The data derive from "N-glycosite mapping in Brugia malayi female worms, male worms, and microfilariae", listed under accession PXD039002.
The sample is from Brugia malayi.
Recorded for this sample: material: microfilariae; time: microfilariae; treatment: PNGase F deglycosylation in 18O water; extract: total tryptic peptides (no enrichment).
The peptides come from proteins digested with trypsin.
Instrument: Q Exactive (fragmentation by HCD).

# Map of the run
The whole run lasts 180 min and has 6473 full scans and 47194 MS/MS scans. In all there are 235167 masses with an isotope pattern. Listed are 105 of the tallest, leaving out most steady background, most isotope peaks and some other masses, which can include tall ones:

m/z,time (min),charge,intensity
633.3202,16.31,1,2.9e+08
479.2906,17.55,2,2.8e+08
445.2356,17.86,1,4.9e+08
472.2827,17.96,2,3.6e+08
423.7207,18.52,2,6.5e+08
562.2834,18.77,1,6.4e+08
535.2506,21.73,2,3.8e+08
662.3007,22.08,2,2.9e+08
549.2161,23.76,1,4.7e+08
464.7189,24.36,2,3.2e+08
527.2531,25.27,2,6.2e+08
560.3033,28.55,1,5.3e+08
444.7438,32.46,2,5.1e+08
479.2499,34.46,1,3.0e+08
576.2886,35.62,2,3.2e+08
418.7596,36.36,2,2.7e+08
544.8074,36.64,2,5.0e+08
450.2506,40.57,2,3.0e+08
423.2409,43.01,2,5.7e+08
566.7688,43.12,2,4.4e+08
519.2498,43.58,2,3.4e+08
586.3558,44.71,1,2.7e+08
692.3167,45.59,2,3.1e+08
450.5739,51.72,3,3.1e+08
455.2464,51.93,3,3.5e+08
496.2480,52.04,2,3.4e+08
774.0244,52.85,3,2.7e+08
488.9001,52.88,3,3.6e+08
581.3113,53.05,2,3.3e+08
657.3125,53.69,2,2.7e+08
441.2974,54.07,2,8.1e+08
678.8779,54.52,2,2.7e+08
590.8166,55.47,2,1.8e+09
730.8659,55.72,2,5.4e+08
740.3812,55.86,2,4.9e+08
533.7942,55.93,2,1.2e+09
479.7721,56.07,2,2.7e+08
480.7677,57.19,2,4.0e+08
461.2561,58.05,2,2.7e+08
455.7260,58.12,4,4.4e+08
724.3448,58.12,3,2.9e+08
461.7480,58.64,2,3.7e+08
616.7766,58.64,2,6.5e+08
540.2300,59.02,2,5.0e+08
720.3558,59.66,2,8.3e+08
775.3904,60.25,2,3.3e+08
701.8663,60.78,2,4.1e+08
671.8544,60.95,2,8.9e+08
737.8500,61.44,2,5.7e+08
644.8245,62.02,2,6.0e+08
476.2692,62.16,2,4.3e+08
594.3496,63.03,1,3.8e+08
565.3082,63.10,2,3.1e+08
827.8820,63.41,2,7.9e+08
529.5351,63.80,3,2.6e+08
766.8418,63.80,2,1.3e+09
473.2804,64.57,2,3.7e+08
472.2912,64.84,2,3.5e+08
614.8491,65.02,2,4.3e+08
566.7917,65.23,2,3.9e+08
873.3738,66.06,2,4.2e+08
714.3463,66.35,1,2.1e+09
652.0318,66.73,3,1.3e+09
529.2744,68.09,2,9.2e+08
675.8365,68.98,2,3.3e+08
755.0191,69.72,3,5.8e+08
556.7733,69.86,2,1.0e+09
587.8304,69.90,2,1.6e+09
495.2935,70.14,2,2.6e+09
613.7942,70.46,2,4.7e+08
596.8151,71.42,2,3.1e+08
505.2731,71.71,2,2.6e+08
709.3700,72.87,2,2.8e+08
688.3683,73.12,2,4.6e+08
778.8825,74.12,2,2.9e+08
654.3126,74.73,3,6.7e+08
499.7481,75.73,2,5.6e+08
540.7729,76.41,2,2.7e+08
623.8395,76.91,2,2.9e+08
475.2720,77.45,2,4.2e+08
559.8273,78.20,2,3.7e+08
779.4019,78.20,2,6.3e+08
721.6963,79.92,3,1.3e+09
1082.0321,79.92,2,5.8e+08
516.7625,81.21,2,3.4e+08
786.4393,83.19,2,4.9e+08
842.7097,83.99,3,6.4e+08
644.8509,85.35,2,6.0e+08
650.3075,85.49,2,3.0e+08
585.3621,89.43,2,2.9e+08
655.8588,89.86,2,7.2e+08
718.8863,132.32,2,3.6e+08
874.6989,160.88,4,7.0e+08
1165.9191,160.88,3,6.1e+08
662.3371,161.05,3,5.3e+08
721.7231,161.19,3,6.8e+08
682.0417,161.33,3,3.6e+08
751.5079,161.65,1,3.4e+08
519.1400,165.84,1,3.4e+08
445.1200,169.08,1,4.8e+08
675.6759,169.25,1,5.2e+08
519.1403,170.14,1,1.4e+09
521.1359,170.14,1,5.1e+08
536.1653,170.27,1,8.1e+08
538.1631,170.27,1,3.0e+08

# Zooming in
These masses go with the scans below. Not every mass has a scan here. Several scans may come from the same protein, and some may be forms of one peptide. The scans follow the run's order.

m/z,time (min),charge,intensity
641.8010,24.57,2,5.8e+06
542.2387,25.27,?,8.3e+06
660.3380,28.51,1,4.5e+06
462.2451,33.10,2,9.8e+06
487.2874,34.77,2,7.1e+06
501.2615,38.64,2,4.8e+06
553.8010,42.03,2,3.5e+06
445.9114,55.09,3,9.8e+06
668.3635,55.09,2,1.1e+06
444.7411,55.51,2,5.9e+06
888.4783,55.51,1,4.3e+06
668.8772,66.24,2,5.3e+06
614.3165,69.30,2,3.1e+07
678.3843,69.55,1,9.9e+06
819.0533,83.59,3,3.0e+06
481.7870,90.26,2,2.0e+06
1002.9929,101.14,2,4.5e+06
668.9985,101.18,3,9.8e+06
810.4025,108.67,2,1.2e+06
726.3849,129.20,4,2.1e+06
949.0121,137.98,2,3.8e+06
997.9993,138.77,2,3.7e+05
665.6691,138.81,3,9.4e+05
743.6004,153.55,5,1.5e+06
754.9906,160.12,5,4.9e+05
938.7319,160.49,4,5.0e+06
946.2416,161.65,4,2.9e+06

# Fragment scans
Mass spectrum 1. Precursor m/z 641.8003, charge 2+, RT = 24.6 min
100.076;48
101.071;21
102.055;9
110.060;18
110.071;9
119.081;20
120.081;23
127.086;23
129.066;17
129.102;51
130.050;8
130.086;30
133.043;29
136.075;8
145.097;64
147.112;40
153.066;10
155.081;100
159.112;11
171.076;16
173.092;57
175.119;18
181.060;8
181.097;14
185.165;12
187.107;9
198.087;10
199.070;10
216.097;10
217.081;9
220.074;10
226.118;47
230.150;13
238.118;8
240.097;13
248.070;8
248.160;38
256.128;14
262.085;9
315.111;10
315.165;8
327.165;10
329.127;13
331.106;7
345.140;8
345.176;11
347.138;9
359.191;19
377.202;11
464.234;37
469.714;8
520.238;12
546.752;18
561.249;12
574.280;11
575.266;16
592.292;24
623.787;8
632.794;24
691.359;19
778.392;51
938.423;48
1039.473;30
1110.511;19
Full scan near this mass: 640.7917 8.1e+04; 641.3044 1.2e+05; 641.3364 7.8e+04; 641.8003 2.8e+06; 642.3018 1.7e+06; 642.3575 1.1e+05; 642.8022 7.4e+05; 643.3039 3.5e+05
Candidate: ATATC(+57.02)SVQSETK, 99%
From: Sialin (bma-slc-17.2.2, A0A0I9N4E6)
Peak annotations: 147.112 (y1); 248.160 (y2); 377.202 (y3); 464.234 (y4); 592.292 (y5); 691.359 (y6); 778.392 (y7); 938.423 (y8); 469.714 (y8²⁺); 1039.473 (y9); 520.238 (y9²⁺); 1110.511 (y10); 173.092 (b2); 345.176 (b4); 129.102 (y1-H2O); 130.086 (y1-NH3); 230.150 (y2-H2O); 359.191 (y3-H2O); 574.280 (y5-H2O); 575.266 (y5-NH3); 546.752 (y10-H2O²⁺); 155.081 (b2-H2O); 226.118 (b3-H2O); 327.165 (b4-H2O); 145.097 (a2); 632.794 (parent-H2O²⁺); 159.112 (int SV-CO); 187.107 (int SV); 198.087 (int QS-H2O); 199.070 (int SE-H2O); 216.097 (int QS); 217.081 (int SE); 220.074 (int C(+57.02)S-CO); 248.070 (int C(+57.02)S); 262.085 (int TC(+57.02)); 315.165 (int SVQ); 329.127 (int C(+57.02)SV-H2O); 345.140 (int QSE); 347.138 (int C(+57.02)SV); 101.071 (immonium Q); 102.055 (immonium E); 133.043 (immonium C(cam))

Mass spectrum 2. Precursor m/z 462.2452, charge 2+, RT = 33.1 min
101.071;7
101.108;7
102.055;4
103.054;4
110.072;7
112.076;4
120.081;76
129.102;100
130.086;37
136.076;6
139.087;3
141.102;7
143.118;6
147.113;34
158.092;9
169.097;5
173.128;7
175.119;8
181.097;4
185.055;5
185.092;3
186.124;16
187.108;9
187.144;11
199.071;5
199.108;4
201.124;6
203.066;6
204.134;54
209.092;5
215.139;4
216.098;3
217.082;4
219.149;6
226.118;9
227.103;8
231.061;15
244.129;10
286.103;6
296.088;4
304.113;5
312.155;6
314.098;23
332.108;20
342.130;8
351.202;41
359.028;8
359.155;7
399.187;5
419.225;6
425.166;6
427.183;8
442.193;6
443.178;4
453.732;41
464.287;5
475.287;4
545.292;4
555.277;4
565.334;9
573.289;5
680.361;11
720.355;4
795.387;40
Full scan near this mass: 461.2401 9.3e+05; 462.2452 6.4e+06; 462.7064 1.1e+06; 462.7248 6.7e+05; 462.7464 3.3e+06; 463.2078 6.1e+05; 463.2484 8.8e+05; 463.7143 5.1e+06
Candidate: KDDTIFGK, 99%
From: BMA-HINT-1, isoform b (bma-hint-1, A0A0K0J016)
Peak annotations: 147.113 (y1); 204.134 (y2); 351.202 (y3); 464.287 (y4); 565.334 (y5); 680.361 (y6); 795.387 (y7); 244.129 (b2); 359.155 (b3); 573.289 (b5); 720.355 (b6); 129.102 (y1-H2O); 130.086 (y1-NH3); 186.124 (y2-H2O); 187.108 (y2-NH3); 226.118 (b2-H2O); 227.103 (b2-NH3); 342.130 (b3-NH3); 442.193 (b4-H2O); 443.178 (b4-NH3); 555.277 (b5-H2O); 101.108 (a1); 545.292 (a5); 453.732 (parent-NH3²⁺); 187.144 (int TI-CO); 199.071 (int DT-H2O); 203.066 (int DD-CO); 215.139 (int TI); 217.082 (int DT); 231.061 (int DD); 314.098 (int DDT-H2O); 332.108 (int DDT); 120.081 (immonium F)

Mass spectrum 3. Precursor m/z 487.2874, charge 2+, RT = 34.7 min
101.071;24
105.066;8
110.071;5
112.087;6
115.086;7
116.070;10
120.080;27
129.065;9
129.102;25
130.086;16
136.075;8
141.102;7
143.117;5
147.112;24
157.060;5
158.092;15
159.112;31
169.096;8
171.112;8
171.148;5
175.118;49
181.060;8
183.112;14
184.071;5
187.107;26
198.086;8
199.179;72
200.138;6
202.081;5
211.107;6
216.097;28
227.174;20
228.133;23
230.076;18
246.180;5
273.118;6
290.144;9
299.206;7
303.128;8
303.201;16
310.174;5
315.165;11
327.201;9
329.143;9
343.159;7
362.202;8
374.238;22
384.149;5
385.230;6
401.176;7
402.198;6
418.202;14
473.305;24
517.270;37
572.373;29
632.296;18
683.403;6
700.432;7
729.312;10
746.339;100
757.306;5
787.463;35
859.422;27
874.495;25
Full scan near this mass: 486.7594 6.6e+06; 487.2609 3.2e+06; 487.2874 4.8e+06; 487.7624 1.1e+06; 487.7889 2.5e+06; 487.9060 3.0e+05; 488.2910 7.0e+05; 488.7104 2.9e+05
Candidate: VSSQVVAGVK, 99%
From: Cystatin cpi-2 (cpi-2, A0A0K0IP23)
Peak annotations: 147.112 (y1); 246.180 (y2); 303.201 (y3); 374.238 (y4); 473.305 (y5); 572.373 (y6); 700.432 (y7); 787.463 (y8); 874.495 (y9); 187.107 (b2); 402.198 (b4); 129.102 (y1-H2O); 130.086 (y1-NH3); 683.403 (y7-NH3); 385.230 (y8-H2O²⁺); 169.096 (b2-H2O); 159.112 (a2); 228.133 (int VAG); 303.128 (int SSQ); 315.165 (int SQV); 327.201 (int QVV); 101.071 (immonium Q)
Further peaks fit a co-eluting peptide: ILNDVQDR/2 at m/z 486.76, with 175.118 (y1); 227.174 (b2); 290.144 (y2); 418.202 (y3); 517.270 (y4); 632.296 (y5); 746.339 (y6); 859.422 (y7)

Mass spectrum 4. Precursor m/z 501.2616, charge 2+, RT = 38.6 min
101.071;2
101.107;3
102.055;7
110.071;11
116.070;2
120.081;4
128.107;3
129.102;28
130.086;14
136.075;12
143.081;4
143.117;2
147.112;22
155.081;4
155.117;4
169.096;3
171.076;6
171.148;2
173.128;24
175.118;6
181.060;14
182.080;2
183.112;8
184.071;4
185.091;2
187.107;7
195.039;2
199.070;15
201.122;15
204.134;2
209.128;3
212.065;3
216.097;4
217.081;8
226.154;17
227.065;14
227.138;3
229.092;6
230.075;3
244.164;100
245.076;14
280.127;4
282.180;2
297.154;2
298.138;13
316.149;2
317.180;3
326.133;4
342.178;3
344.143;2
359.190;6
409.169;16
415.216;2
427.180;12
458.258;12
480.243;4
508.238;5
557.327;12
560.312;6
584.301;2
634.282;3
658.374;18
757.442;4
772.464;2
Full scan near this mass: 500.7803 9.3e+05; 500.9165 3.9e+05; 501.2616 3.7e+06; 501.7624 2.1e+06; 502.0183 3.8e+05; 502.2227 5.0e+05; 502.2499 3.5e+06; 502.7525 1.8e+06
Candidate: EDVTVVDPK, 99%
From: Zinc transporter ZIP11 (Bma-zipt-11, A0A7I4KGQ3)
Peak annotations: 147.112 (y1); 244.164 (y2); 359.190 (y3); 458.258 (y4); 557.327 (y5); 658.374 (y6); 757.442 (y7); 245.076 (b2); 344.143 (b3); 129.102 (y1-H2O); 130.086 (y1-NH3); 226.154 (y2-H2O); 227.138 (y2-NH3); 227.065 (b2-H2O); 326.133 (b3-H2O); 427.180 (b4-H2O); 102.055 (a1); 217.081 (a2); 316.149 (a3); 173.128 (int VT-CO); 183.112 (int VT-H2O); 201.122 (int VT); 415.216 (int DVTV); 101.107 (immonium K)

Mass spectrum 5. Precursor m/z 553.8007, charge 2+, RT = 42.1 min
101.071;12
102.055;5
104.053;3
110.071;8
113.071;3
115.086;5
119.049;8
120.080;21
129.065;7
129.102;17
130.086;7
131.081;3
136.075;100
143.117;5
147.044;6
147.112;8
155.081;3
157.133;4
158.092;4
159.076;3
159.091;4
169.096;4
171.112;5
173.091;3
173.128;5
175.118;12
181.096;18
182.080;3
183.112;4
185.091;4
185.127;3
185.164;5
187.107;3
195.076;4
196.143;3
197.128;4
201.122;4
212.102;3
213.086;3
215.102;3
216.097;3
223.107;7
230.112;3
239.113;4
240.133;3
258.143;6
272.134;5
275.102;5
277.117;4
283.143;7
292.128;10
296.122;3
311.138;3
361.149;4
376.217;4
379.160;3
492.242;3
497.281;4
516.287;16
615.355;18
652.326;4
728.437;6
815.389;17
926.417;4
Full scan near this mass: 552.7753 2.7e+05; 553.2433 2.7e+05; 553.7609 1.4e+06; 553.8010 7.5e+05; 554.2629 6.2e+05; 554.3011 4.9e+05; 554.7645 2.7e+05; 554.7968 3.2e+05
Candidate: YSQIVGAVNR, 85%
From: Bm1759 (Bma-rbm-26, A0A5S6PDZ9)
Peak annotations: 175.118 (y1); 516.287 (y5); 615.355 (y6); 728.437 (y7); 379.160 (b3); 492.242 (b4); 158.092 (y1-NH3); 272.134 (y2-NH3); 361.149 (b3-H2O); 223.107 (a2); 101.071 (immonium Q); 136.075 (immonium Y)

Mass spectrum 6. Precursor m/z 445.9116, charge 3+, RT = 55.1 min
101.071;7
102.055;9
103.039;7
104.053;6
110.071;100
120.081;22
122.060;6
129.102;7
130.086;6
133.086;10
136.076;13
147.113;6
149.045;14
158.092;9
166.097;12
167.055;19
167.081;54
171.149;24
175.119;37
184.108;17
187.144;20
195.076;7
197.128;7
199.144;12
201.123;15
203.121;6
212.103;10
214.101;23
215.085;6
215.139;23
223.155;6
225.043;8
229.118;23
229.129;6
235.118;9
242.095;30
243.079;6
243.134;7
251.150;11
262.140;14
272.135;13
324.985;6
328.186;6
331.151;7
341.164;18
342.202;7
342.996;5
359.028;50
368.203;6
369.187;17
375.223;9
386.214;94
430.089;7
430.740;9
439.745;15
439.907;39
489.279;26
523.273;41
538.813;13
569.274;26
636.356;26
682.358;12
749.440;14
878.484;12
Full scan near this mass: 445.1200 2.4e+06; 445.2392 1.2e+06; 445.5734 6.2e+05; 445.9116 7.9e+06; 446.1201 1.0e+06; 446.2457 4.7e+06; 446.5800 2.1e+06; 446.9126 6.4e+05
Candidate: QMVVEILHPNR, 99%
From: 40S ribosomal protein S24 (Bma-rps-24, A0A0J9XZV6)
Peak annotations: 175.119 (y1); 386.214 (y3); 523.273 (y4); 262.140 (y4²⁺); 636.356 (y5); 749.440 (y6); 375.223 (y6²⁺); 878.484 (y7); 439.745 (y7²⁺); 489.279 (y8²⁺); 538.813 (y9²⁺); 158.092 (y1-NH3); 272.135 (y2-NH3); 368.203 (y3-H2O); 369.187 (y3-NH3); 430.740 (y7-H2O²⁺); 242.095 (b2-H2O); 243.079 (b2-NH3); 341.164 (b3-H2O); 569.274 (b5-H2O); 682.358 (b6-H2O); 101.071 (a1); 439.907 (parent-H2O³⁺); 171.149 (int VV-CO); 184.108 (int PN-CO); 199.144 (int VV); 201.123 (int VE-CO); 212.103 (int PN); 215.139 (int EI-CO); 223.155 (int LH-CO); 229.118 (int VE); 235.118 (int HP); 243.134 (int EI); 251.150 (int LH); 328.186 (int VVE); 342.202 (int VEI); 102.055 (immonium E); 104.053 (immonium M); 110.071 (immonium H)

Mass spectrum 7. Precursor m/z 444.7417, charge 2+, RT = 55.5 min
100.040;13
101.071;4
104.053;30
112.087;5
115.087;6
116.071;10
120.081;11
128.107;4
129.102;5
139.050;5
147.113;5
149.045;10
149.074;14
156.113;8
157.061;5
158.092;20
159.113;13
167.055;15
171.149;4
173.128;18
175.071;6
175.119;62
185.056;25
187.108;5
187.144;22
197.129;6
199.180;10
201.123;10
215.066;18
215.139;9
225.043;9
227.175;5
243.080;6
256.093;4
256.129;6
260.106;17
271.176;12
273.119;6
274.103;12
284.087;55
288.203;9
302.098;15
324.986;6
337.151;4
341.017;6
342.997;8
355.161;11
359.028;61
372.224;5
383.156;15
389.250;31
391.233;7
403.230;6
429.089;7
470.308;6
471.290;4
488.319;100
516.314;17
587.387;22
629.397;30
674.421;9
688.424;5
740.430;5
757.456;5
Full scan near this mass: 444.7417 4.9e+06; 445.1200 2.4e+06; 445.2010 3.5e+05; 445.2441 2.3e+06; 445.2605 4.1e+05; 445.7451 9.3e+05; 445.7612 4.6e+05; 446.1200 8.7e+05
Candidate: (+42.01)-GDSVVTIR, 99%
From: 40S ribosomal protein S24 (Bma-rps-24, A0A0J9XZV6)
Peak annotations: 175.119 (y1); 288.203 (y2); 389.250 (y3); 488.319 (y4); 587.387 (y5); 674.421 (y6); 100.040 (b1); 215.066 (b2); 302.098 (b3); 158.092 (y1-NH3); 271.176 (y2-NH3); 372.224 (y3-NH3); 470.308 (y4-H2O); 471.290 (y4-NH3); 284.087 (b3-H2O); 383.156 (b4-H2O); 274.103 (a3); 159.113 (int SV-CO); 173.128 (int VT-CO); 187.108 (int SV); 187.144 (int TI-CO); 197.129 (int TI-H2O); 201.123 (int VT); 215.139 (int TI); 112.087 (immonium R-NH3)

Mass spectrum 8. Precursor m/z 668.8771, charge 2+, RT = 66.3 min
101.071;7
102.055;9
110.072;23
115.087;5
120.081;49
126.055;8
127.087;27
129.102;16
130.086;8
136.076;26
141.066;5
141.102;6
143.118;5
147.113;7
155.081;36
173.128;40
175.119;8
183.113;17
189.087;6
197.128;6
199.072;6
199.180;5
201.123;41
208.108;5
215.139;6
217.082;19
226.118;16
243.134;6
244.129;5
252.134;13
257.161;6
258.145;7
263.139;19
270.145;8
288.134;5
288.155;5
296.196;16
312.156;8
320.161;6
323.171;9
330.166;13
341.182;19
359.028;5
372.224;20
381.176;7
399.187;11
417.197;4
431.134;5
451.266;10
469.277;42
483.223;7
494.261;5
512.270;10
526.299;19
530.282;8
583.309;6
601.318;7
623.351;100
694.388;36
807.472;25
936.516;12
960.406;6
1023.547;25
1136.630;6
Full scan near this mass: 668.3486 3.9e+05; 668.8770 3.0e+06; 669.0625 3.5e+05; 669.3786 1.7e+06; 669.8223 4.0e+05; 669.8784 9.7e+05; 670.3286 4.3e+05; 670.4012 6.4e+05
Candidate: ISLSEIAPGPPQK, 99%
From: Bm1759 (Bma-rbm-26, A0A5S6PDZ9)
Peak annotations: 147.113 (y1); 372.224 (y3); 469.277 (y4); 526.299 (y5); 623.351 (y6); 694.388 (y7); 807.472 (y8); 936.516 (y9); 1023.547 (y10); 1136.630 (y11); 201.123 (b2); 530.282 (b5); 129.102 (y1-H2O); 130.086 (y1-NH3); 257.161 (y2-H2O); 258.145 (y2-NH3); 451.266 (y4-H2O); 183.113 (b2-H2O); 296.196 (b3-H2O); 173.128 (a2); 127.087 (int PG-CO); 155.081 (int PG); 189.087 (int SE-CO); 199.072 (int SE-H2O); 215.139 (int EI-CO); 217.082 (int SE); 226.118 (int PQ); 243.134 (int EI); 252.134 (int PGP); 270.145 (int SLS-H2O); 288.155 (int SLS); 312.156 (int LSE-H2O); 323.171 (int PPQ); 330.166 (int LSE); 417.197 (int SLSE); 101.071 (immonium Q); 102.055 (immonium E)

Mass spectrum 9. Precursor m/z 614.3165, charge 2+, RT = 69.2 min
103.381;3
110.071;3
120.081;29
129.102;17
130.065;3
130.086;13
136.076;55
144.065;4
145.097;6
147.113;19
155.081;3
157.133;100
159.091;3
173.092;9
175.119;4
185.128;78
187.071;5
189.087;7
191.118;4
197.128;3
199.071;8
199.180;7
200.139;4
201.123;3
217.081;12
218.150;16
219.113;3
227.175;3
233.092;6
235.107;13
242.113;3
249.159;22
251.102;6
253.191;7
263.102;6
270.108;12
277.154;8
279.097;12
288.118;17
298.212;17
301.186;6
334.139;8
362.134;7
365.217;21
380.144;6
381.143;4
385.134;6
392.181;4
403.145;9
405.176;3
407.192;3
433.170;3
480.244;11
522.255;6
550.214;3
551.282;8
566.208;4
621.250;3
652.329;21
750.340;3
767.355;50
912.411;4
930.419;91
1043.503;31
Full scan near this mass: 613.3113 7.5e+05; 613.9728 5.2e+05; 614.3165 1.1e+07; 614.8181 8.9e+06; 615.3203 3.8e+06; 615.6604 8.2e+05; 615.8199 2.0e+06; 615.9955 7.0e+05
Candidate: ALIYDTADFAK, 99%
From: 40S ribosomal protein S24 (Bma-rps-24, A0A0J9XZV6)
Peak annotations: 147.113 (y1); 218.150 (y2); 365.217 (y3); 480.244 (y4); 551.282 (y5); 652.329 (y6); 767.355 (y7); 930.419 (y8); 1043.503 (y9); 522.255 (y9²⁺); 185.128 (b2); 298.212 (b3); 129.102 (y1-H2O); 130.086 (y1-NH3); 200.139 (y2-H2O); 201.123 (y2-NH3); 912.411 (y8-H2O); 157.133 (a2); 145.097 (int TA-CO); 155.081 (int TA-H2O); 173.092 (int TA); 187.071 (int AD); 189.087 (int DT-CO); 191.118 (int FA-CO); 199.071 (int DT-H2O); 199.180 (int LI-CO); 217.081 (int DT); 219.113 (int FA); 227.175 (int LI); 235.107 (int DF-CO); 249.159 (int IY-CO); 251.102 (int YD-CO); 263.102 (int DF); 270.108 (int DTA-H2O); 277.154 (int IY); 279.097 (int YD); 288.118 (int DTA); 334.139 (int ADF); 362.134 (int YDT-H2O); 380.144 (int YDT); 392.181 (int IYD); 403.145 (int DTAD); 405.176 (int ADFA); 120.081 (immonium F); 136.076 (immonium Y)

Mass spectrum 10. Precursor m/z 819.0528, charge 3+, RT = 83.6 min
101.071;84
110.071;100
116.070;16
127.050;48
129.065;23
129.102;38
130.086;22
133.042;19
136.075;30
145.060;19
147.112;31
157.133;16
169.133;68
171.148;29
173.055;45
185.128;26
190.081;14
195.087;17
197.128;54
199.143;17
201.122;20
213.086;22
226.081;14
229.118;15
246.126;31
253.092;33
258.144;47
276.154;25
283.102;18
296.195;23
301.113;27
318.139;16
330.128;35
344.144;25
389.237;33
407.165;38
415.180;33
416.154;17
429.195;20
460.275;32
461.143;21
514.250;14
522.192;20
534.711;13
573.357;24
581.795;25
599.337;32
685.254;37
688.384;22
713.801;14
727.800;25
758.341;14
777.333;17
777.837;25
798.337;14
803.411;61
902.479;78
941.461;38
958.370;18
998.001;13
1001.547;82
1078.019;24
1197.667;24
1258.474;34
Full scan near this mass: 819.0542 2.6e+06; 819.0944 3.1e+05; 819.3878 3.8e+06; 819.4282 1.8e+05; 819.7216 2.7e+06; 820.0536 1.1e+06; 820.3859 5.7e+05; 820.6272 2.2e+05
Candidate: GDQC(+57.02)IYDHGPDPVVVDDIALEK, 99%
From: Bm1759 (Bma-rbm-26, A0A5S6PDZ9)
Peak annotations: 147.112 (y1); 276.154 (y2); 389.237 (y3); 460.275 (y4); 573.357 (y5); 688.384 (y6); 803.411 (y7); 902.479 (y8); 1001.547 (y9); 1197.667 (y11); 599.337 (y11²⁺); 941.461 (y17²⁺); 998.001 (y18²⁺); 1078.019 (y19²⁺); 173.055 (b2); 301.113 (b3); 461.143 (b4); 1258.474 (b11); 727.800 (b13²⁺); 777.333 (b14²⁺); 129.102 (y1-H2O); 130.086 (y1-NH3); 258.144 (y2-H2O); 283.102 (b3-H2O); 145.060 (a2); 157.133 (int IA-CO); 169.133 (int PV-CO); 171.148 (int VV-CO); 185.128 (int IA); 195.087 (int HG); 197.128 (int PV); 199.143 (int VV); 201.122 (int DI-CO); 213.086 (int PD); 229.118 (int DI); 253.092 (int DH); 296.195 (int PVV); 330.128 (int VDD); 344.144 (int DDI); 407.165 (int DHGP); 415.180 (int DDIA); 416.154 (int YDH); 429.195 (int VVDD); 101.071 (immonium Q); 110.071 (immonium H); 133.042 (immonium C(cam)); 136.075 (immonium Y); 777.837 (b14²⁺ 13C)

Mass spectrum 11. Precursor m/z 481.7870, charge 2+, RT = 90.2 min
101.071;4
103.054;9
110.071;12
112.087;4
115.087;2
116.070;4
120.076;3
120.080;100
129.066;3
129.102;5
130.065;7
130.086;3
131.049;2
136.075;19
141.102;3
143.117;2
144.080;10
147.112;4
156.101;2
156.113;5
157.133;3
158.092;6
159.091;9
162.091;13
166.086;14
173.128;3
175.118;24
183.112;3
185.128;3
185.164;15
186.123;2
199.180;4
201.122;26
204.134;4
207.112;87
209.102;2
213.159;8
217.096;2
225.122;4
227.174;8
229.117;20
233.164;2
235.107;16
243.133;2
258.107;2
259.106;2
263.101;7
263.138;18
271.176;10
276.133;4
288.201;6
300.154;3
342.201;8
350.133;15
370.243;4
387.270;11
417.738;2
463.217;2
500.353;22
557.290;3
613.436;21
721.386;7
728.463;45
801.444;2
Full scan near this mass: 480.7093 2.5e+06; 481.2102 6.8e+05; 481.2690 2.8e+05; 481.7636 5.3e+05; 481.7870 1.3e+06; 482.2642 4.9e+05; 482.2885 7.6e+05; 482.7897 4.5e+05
Candidate: SFDLLVLR, 99%
From: THO complex subunit 2 (Bma-thoc-2, A0A4E9F0V7)
Peak annotations: 175.118 (y1); 288.201 (y2); 387.270 (y3); 500.353 (y4); 613.436 (y5); 728.463 (y6); 235.107 (b2); 350.133 (b3); 463.217 (b4); 158.092 (y1-NH3); 271.176 (y2-NH3); 370.243 (y3-NH3); 217.096 (b2-H2O); 207.112 (a2); 185.164 (int LV-CO); 199.180 (int LL-CO); 201.122 (int DL-CO); 213.159 (int LV); 227.174 (int LL); 229.117 (int DL); 263.101 (int FD); 342.201 (int DLL); 112.087 (immonium R-NH3); 120.080 (immonium F)

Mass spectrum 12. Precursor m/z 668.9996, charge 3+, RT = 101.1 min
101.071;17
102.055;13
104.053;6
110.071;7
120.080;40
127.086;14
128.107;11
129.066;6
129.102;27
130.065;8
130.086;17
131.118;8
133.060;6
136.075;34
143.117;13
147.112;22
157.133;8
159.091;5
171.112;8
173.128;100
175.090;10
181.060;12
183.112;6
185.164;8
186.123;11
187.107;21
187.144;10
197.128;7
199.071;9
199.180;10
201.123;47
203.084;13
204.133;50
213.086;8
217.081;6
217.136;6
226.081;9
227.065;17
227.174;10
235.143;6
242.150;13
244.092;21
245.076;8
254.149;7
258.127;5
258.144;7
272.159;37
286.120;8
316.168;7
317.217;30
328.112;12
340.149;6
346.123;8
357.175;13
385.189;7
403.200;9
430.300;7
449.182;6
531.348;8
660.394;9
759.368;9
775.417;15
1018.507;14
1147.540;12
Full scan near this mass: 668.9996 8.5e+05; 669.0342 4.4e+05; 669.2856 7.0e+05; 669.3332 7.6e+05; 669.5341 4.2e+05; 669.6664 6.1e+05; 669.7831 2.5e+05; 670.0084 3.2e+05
Candidate: SIAMLQDVEDQDETILGK, 99%
From: BMA-HINT-1, isoform b (bma-hint-1, A0A0K0J016)
Peak annotations: 147.112 (y1); 204.133 (y2); 317.217 (y3); 430.300 (y4); 531.348 (y5); 660.394 (y6); 775.417 (y7); 1018.507 (y9); 1147.540 (y10); 201.123 (b2); 272.159 (b3); 403.200 (b4); 759.368 (b7); 129.102 (y1-H2O); 130.086 (y1-NH3); 186.123 (y2-H2O); 187.107 (y2-NH3); 183.112 (b2-H2O); 254.149 (b3-H2O); 385.189 (b4-H2O); 173.128 (a2); 143.117 (int LG-CO); 171.112 (int LG); 175.090 (int AM-CO); 199.180 (int IL-CO); 203.084 (int AM); 217.081 (int ED-CO); 227.065 (int ED-H2O); 227.174 (int IL); 242.150 (int LQ); 244.092 (int QD); 245.076 (int ED); 316.168 (int IAM); 328.112 (int DET-H2O); 346.123 (int DET); 357.175 (int LQD); 101.071 (immonium Q); 102.055 (immonium E); 104.053 (immonium M)

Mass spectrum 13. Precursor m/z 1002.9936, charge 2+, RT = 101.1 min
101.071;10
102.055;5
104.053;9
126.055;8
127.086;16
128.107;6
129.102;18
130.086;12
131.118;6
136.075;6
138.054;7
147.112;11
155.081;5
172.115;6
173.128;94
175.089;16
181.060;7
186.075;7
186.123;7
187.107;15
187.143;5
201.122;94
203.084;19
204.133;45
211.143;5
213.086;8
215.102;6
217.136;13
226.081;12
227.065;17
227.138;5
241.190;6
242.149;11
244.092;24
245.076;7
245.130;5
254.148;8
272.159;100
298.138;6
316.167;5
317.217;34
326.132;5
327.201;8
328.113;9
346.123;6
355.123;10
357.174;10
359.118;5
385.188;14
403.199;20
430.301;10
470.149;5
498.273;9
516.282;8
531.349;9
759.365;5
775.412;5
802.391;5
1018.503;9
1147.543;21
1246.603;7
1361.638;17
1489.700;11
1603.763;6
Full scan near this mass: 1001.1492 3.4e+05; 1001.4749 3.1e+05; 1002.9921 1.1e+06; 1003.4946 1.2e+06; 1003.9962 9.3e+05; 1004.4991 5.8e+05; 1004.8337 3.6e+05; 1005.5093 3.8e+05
Same neutral mass as scan 12, at another charge and at about the same time. Shared peaks include scan 12's y1, y2, y3, y4, y5, y7, y9 and y10.
Candidate: SIAMLQDVEDQDETILGK, 99%
From: BMA-HINT-1, isoform b (bma-hint-1, A0A0K0J016)
Peak annotations: 147.112 (y1); 204.133 (y2); 317.217 (y3); 430.301 (y4); 531.349 (y5); 775.412 (y7); 1018.503 (y9); 1147.543 (y10); 1246.603 (y11); 1361.638 (y12); 1489.700 (y13); 201.122 (b2); 272.159 (b3); 403.199 (b4); 516.282 (b5); 759.365 (b7); 129.102 (y1-H2O); 130.086 (y1-NH3); 186.123 (y2-H2O); 187.107 (y2-NH3); 254.148 (b3-H2O); 385.188 (b4-H2O); 498.273 (b5-H2O); 173.128 (a2); 175.089 (int AM-CO); 203.084 (int AM); 215.102 (int DV); 217.136 (int ML-CO); 227.065 (int ED-H2O); 242.149 (int LQ); 244.092 (int QD); 245.076 (int ED); 245.130 (int ML); 316.167 (int IAM); 328.113 (int DET-H2O); 346.123 (int DET); 357.174 (int LQD); 359.118 (int DQD); 101.071 (immonium Q); 102.055 (immonium E); 104.053 (immonium M)

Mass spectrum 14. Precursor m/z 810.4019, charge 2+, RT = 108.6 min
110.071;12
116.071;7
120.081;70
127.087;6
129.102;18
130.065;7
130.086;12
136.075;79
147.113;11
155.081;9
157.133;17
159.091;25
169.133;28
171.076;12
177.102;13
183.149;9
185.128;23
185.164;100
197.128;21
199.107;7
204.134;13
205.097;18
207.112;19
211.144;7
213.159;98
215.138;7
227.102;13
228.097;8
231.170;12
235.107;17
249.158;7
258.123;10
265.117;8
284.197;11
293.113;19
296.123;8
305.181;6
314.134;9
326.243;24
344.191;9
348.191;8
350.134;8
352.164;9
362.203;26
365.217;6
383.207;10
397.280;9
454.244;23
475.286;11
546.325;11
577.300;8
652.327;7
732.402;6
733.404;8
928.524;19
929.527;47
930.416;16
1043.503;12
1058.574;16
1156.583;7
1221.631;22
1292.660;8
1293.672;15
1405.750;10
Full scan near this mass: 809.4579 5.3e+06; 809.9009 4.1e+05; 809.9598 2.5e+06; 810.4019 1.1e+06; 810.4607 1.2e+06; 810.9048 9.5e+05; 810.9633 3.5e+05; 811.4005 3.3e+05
Relative to scan 9, the neutral mass is about 392.17 Da heavier. Shared peaks include scan 9's y1, y3, y6, y8 and y9. Shifted by that mass: that scan's b2 to 577.300 (b6 here).
Candidate: STGFALIYDTADFAK, 90%
From: 40S ribosomal protein S24 (Bma-rps-24, A0A0J9XZV6)
Peak annotations: 147.113 (y1); 365.217 (y3); 652.327 (y6); 930.416 (y8); 1043.503 (y9); 1156.583 (y10); 577.300 (b6); 129.102 (y1-H2O); 130.086 (y1-NH3); 348.191 (y3-NH3); 171.076 (b2-H2O); 228.097 (b3-H2O); 120.081 (immonium F); 136.075 (immonium Y)
Further peaks fit a co-eluting peptide: IVIAYEPVWAIGTGK/2 at m/z 808.96, with 204.134 (y2); 213.159 (b2); 305.181 (y3); 326.243 (b3); 362.203 (y4); 397.280 (b4); 475.286 (y5); 546.325 (y6); 732.402 (y7); 928.524 (y9)

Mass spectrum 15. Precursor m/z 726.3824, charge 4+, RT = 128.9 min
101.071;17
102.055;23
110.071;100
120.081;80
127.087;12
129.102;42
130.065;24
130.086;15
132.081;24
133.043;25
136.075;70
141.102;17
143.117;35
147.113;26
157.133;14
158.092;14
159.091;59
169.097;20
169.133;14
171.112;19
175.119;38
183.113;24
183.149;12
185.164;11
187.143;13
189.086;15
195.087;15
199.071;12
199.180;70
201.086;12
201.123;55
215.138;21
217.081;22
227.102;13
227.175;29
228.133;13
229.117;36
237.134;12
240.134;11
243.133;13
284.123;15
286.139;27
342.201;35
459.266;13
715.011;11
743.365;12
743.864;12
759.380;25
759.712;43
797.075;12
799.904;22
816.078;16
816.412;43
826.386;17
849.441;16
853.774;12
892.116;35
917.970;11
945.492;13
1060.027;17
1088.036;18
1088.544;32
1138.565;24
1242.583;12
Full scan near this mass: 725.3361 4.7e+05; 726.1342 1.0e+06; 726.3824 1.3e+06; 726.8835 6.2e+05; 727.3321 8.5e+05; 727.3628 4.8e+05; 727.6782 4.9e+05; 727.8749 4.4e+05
Candidate: not identified

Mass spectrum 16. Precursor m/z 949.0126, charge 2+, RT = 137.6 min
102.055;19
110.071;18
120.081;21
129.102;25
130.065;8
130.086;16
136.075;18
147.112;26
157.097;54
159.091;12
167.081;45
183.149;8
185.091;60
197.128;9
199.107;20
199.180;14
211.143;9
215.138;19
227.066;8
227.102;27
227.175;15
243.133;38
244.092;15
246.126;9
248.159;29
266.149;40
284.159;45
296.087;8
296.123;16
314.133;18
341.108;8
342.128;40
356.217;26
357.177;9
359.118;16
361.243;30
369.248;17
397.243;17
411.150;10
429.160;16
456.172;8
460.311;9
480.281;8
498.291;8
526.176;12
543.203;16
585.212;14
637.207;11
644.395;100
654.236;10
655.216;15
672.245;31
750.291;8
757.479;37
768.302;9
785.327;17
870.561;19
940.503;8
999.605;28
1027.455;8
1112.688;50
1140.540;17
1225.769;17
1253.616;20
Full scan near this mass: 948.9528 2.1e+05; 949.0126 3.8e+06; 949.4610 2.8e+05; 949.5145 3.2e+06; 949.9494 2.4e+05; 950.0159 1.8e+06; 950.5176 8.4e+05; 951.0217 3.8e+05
Candidate: SPEDNEILELLPSVLTK, 99%
From: Cystatin cpi-2 (cpi-2, A0A0K0IP23)
Peak annotations: 147.112 (y1); 248.159 (y2); 361.243 (y3); 460.311 (y4); 644.395 (y6); 757.479 (y7); 870.561 (y8); 999.605 (y9); 1112.688 (y10); 1225.769 (y11); 185.091 (b2); 314.133 (b3); 429.160 (b4); 543.203 (b5); 672.245 (b6); 785.327 (b7); 1027.455 (b9); 1140.540 (b10); 1253.616 (b11); 129.102 (y1-H2O); 130.086 (y1-NH3); 167.081 (b2-H2O); 296.123 (b3-H2O); 411.150 (b4-H2O); 526.176 (b5-NH3); 654.236 (b6-H2O); 655.216 (b6-NH3); 768.302 (b7-NH3); 157.097 (a2); 940.503 (parent-NH3²⁺); 183.149 (int LP-CO); 197.128 (int LT-H2O); 199.107 (int PE-CO); 199.180 (int IL-CO); 211.143 (int LP); 215.138 (int LT); 227.102 (int PE); 227.175 (int IL); 243.133 (int EI); 244.092 (int NE); 266.149 (int PSV-H2O); 284.159 (int PSV); 341.108 (int EDN-H2O); 342.128 (int PED); 356.217 (int EIL); 357.177 (int NEI); 359.118 (int EDN); 397.243 (int LPSV); 456.172 (int PEDN); 498.291 (int PSVLT); 585.212 (int PEDNE); 102.055 (immonium E)

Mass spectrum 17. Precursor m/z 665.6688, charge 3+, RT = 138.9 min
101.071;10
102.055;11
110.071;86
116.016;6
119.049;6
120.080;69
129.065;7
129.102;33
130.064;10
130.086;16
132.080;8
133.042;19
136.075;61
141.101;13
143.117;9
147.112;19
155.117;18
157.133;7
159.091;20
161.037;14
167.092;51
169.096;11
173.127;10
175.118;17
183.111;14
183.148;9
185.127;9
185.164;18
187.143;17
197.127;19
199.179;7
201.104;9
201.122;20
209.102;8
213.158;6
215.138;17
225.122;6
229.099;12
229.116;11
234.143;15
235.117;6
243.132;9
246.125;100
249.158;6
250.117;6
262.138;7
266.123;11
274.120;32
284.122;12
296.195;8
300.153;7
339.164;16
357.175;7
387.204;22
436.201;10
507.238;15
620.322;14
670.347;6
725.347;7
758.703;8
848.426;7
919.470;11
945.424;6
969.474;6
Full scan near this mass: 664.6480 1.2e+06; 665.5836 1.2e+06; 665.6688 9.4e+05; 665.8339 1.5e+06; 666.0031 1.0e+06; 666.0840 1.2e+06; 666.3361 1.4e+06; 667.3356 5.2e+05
Candidate: ELNYIENSLADILASDSK, 99%
From: Sialin (bma-slc-17.2.2, A0A0I9N4E6)
Peak annotations: 147.112 (y1); 234.143 (y2); 436.201 (y4); 507.238 (y5); 620.322 (y6); 848.426 (y8); 919.470 (y9); 243.132 (b2); 357.175 (b3); 129.102 (y1-H2O); 130.086 (y1-NH3); 225.122 (b2-H2O); 339.164 (b3-H2O); 945.424 (b8-H2O); 102.055 (a1); 215.138 (a2); 300.153 (int LAD); 136.075 (immonium Y)

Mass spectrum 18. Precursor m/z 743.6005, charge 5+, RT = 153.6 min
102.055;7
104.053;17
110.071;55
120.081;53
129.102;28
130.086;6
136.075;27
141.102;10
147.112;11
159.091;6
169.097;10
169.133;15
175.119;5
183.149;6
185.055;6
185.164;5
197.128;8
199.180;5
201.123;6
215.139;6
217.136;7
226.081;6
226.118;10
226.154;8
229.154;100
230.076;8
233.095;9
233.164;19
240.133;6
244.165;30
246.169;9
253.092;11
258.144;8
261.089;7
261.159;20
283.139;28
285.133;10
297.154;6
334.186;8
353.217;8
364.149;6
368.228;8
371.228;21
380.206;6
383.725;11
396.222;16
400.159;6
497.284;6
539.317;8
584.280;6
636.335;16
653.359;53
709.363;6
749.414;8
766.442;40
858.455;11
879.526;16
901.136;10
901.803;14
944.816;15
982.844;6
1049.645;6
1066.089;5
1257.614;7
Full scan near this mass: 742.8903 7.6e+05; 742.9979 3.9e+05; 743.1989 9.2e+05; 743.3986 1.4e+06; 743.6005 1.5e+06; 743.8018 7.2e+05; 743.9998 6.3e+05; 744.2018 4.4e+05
Candidate: KEIPANIIMEDDNVLAFHDISPQAPVHFLVIPK at M+3, 90%
From: BMA-HINT-1, isoform b (bma-hint-1, A0A0K0J016)
Peak annotations: 147.112 (y1); 244.165 (y2); 1049.645 (y9); 901.136 (y24³⁺); 944.816 (y25³⁺); 258.144 (b2); 371.228 (b3); 539.317 (b5); 653.359 (b6); 766.442 (b7); 383.725 (b7²⁺); 879.526 (b8); 129.102 (y1-H2O); 130.086 (y1-NH3); 226.154 (y2-H2O); 240.133 (b2-H2O); 353.217 (b3-H2O); 261.159 (b5-H2O²⁺); 636.335 (b6-NH3); 749.414 (b7-NH3); 141.102 (int PA-CO); 169.097 (int PA); 169.133 (int PV-CO); 197.128 (int PV); 201.123 (int IS); 226.118 (int PQ); 230.076 (int DN); 233.095 (int ME-CO); 253.092 (int HD); 261.089 (int ME); 283.139 (int PAN); 285.133 (int FH); 297.154 (int PQA); 334.186 (int PVH); 396.222 (int IPAN); 400.159 (int FHD); 497.284 (int VHFL); 102.055 (immonium E); 104.053 (immonium M); 110.071 (immonium H); 120.081 (immonium F)

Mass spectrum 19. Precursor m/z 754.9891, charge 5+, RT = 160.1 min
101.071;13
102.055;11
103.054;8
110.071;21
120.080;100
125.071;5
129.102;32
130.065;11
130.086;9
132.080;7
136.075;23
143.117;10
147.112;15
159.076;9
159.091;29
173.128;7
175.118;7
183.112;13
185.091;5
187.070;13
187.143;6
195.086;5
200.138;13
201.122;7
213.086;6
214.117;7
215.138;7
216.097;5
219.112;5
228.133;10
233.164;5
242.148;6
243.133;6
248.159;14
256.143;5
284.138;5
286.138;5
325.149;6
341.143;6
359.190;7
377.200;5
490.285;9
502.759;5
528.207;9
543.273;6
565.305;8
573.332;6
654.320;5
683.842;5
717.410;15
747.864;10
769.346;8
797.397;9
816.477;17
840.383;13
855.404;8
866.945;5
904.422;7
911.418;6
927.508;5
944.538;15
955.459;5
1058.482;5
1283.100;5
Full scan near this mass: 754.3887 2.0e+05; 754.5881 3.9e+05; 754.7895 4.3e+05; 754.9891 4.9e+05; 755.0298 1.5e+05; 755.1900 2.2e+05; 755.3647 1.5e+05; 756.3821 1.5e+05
Candidate: KLEGHPDQVM(+15.99)TLEVWEKPWEDFLQVNILETK at M+3, 85% or KLEGHP(+15.99)DQVMTLEVWEKPWEDFLQVNILETK at M+3, 5%
From: Cystatin cpi-2 (cpi-2, A0A0K0IP23)
Peak annotations, assuming the first: 147.112 (y1); 248.159 (y2); 377.200 (y3); 490.285 (y4); 717.410 (y6); 816.477 (y7); 944.538 (y8); 565.305 (b5); 502.759 (b9²⁺); 747.864 (b13²⁺); 797.397 (b14²⁺); 855.404 (b21³⁺); 904.422 (b22³⁺); 129.102 (y1-H2O); 130.086 (y1-NH3); 359.190 (y3-H2O); 927.508 (y8-NH3); 159.076 (int EG-CO); 185.091 (int PD-CO); 187.070 (int EG); 187.143 (int TL-CO); 195.086 (int GH); 200.138 (int QV-CO); 213.086 (int PD); 214.117 (int VN); 215.138 (int TL); 228.133 (int QV); 242.148 (int LQ); 243.133 (int LE); 256.143 (int PW-CO); 284.138 (int PW); 341.143 (int PDQ); 528.207 (int PWED); 101.071 (immonium Q); 102.055 (immonium E); 110.071 (immonium H); 120.080 (immonium F); 159.091 (immonium W)

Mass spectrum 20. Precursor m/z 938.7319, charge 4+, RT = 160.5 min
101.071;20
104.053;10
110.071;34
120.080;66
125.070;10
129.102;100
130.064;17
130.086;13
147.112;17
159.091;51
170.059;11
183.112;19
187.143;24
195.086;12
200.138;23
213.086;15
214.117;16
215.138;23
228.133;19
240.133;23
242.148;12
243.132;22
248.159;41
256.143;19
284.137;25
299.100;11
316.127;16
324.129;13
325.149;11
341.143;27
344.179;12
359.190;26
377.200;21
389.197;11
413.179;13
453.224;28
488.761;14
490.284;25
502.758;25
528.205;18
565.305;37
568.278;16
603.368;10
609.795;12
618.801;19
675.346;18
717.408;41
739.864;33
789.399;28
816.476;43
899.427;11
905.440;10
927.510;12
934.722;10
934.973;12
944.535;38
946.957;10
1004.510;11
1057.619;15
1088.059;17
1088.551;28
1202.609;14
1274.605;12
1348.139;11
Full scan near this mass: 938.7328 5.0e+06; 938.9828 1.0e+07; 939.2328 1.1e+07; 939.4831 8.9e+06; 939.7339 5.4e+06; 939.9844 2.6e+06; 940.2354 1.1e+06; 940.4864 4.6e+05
Candidate: KLEGHPDQVMTLEVWEKPWEDFLQVNILETK, 99%
From: Cystatin cpi-2 (cpi-2, A0A0K0IP23)
Peak annotations: 147.112 (y1); 248.159 (y2); 377.200 (y3); 490.284 (y4); 603.368 (y5); 717.408 (y6); 816.476 (y7); 944.535 (y8); 1057.619 (y9); 1088.059 (y17²⁺); 565.305 (b5); 389.197 (b7²⁺); 905.440 (b8); 453.224 (b8²⁺); 1004.510 (b9); 502.758 (b9²⁺); 568.278 (b10²⁺); 618.801 (b11²⁺); 675.346 (b12²⁺); 739.864 (b13²⁺); 789.399 (b14²⁺); 946.957 (b16²⁺); 1274.605 (b21²⁺); 1348.139 (b22²⁺); 129.102 (y1-H2O); 130.086 (y1-NH3); 359.190 (y3-H2O); 927.510 (y8-NH3); 609.795 (b11-H2O²⁺); 187.143 (int TL-CO); 195.086 (int GH); 200.138 (int QV-CO); 213.086 (int PD); 214.117 (int VN); 215.138 (int TL); 228.133 (int QV); 242.148 (int LQ); 243.132 (int LE); 256.143 (int PW-CO); 284.137 (int PW); 316.127 (int WE); 324.129 (int EGH); 341.143 (int PDQ); 344.179 (int TLE); 413.179 (int PWE); 528.205 (int PWED); 101.071 (immonium Q); 104.053 (immonium M); 110.071 (immonium H); 120.080 (immonium F); 159.091 (immonium W)

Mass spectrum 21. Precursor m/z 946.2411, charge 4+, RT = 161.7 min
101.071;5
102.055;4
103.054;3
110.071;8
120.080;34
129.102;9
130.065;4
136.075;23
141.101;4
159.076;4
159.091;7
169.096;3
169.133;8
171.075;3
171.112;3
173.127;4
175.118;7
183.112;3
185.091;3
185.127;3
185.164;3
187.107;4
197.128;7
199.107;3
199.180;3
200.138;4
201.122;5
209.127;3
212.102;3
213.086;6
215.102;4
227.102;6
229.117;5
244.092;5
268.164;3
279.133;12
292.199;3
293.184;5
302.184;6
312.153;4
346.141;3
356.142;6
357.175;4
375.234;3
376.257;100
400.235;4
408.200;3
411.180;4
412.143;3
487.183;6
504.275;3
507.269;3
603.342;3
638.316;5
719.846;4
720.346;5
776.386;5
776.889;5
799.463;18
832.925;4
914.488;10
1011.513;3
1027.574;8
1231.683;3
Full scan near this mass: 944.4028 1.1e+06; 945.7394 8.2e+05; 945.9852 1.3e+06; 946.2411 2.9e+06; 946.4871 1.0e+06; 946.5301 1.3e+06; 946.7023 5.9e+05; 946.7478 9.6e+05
Candidate: LC(+57.02)HVHPAVVFDYILDQIQTFENLIDPVVESIR at M+2, 35% or LC(+57.02)HVHPAVVFDYILDQIQTFEN(+0.98)LIDPVVESIR at M+1, 25% or LC(+57.02)HVHPAVVFDYILDQ(+0.98)IQTFENLIDPVVESIR at M+1, 25% or LC(+57.02)HVHPAVVFDYILDQIQ(+0.98)TFENLIDPVVESIR at M+1, 5%
From: THO complex subunit 2 (Bma-thoc-2, A0A4E9F0V7)
Peak annotations, assuming the first: 175.118 (y1); 375.234 (y3); 504.275 (y4); 603.342 (y5); 799.463 (y7); 400.235 (y7²⁺); 914.488 (y8); 1027.574 (y9); 411.180 (b3); 408.200 (b7²⁺); 507.269 (b9²⁺); 638.316 (b11²⁺); 719.846 (b12²⁺); 776.386 (b13²⁺); 832.925 (b14²⁺); 268.164 (int PAV); 312.153 (int DPV); 357.175 (int LDQ); 101.071 (immonium Q); 102.055 (immonium E); 110.071 (immonium H); 120.080 (immonium F); 136.075 (immonium Y); 720.346 (b12²⁺ 13C); 776.889 (b13²⁺ 13C)

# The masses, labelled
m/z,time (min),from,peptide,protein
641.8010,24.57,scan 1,ATATC(+57.02)SVQSETK,bma-slc-17.2.2
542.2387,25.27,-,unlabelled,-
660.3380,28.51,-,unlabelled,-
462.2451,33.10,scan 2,KDDTIFGK,bma-hint-1
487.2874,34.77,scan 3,VSSQVVAGVK,cpi-2
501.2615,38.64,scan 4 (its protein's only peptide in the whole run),EDVTVVDPK,Bma-zipt-11 (rests on one peptide)
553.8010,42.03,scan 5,YSQIVGAVNR,Bma-rbm-26
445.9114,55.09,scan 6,QMVVEILHPNR,Bma-rps-24
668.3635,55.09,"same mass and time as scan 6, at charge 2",QMVVEILHPNR,Bma-rps-24
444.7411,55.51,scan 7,(+42.01)-GDSVVTIR,Bma-rps-24
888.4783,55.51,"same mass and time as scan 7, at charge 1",(+42.01)-GDSVVTIR,Bma-rps-24
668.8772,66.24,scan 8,ISLSEIAPGPPQK,Bma-rbm-26
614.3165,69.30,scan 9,ALIYDTADFAK,Bma-rps-24
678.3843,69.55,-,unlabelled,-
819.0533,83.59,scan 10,GDQC(+57.02)IYDHGPDPVVVDDIALEK,Bma-rbm-26
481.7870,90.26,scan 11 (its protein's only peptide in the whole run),SFDLLVLR,Bma-thoc-2 (rests on one peptide)
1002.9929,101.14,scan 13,SIAMLQDVEDQDETILGK,bma-hint-1
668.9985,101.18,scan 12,SIAMLQDVEDQDETILGK,bma-hint-1
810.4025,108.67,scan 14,STGFALIYDTADFAK,Bma-rps-24
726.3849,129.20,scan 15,unlabelled,-
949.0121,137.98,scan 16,SPEDNEILELLPSVLTK,cpi-2
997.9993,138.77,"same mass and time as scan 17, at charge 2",ELNYIENSLADILASDSK,bma-slc-17.2.2
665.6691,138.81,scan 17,ELNYIENSLADILASDSK,bma-slc-17.2.2
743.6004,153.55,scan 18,KEIPANIIMEDDNVLAFHDISPQAPVHFLVIPK at M+3,bma-hint-1
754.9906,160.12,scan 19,KLEGHPDQVM(+15.99)TLEVWEKPWEDFLQVNILETK at M+3 (site uncertain),cpi-2
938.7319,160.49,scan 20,KLEGHPDQVMTLEVWEKPWEDFLQVNILETK,cpi-2
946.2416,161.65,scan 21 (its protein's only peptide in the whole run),LC(+57.02)HVHPAVVFDYILDQIQTFENLIDPVVESIR at M+2 (uncertain),Bma-thoc-2 (rests on one peptide)

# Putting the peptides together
- Scans 1 and 17: 2 peptides of Sialin (bma-slc-17.2.2, A0A0I9N4E6). These scans cover residues 146-157 and 332-349 of its 585 residues.
- Scans 2, 12, 13 and 18: 3 peptides of BMA-HINT-1, isoform b (bma-hint-1, A0A0K0J016). These scans cover residues 51-58, 62-94 and 96-113 of its 163 residues.
- Scans 3, 16, 19 and 20: 3 peptides of Cystatin cpi-2 (cpi-2, A0A0K0IP23). These scans cover residues 55-71, 90-99 and 126-156 of its 161 residues.
- Scans 5, 8 and 10: 3 peptides of Bm1759 (Bma-rbm-26, A0A5S6PDZ9). These scans cover residues 145-157, 274-295 and 447-456 of its 866 residues.
- Scans 6, 7, 9 and 14: 4 peptides of 40S ribosomal protein S24 (Bma-rps-24, A0A0J9XZV6). These scans cover residues 2-9, 23-33 and 70-84 of its 131 residues.
- Scans 11 and 21: 2 peptides of THO complex subunit 2 (Bma-thoc-2, A0A4E9F0V7). These scans cover residues 563-594 and 665-672 of its 1459 residues.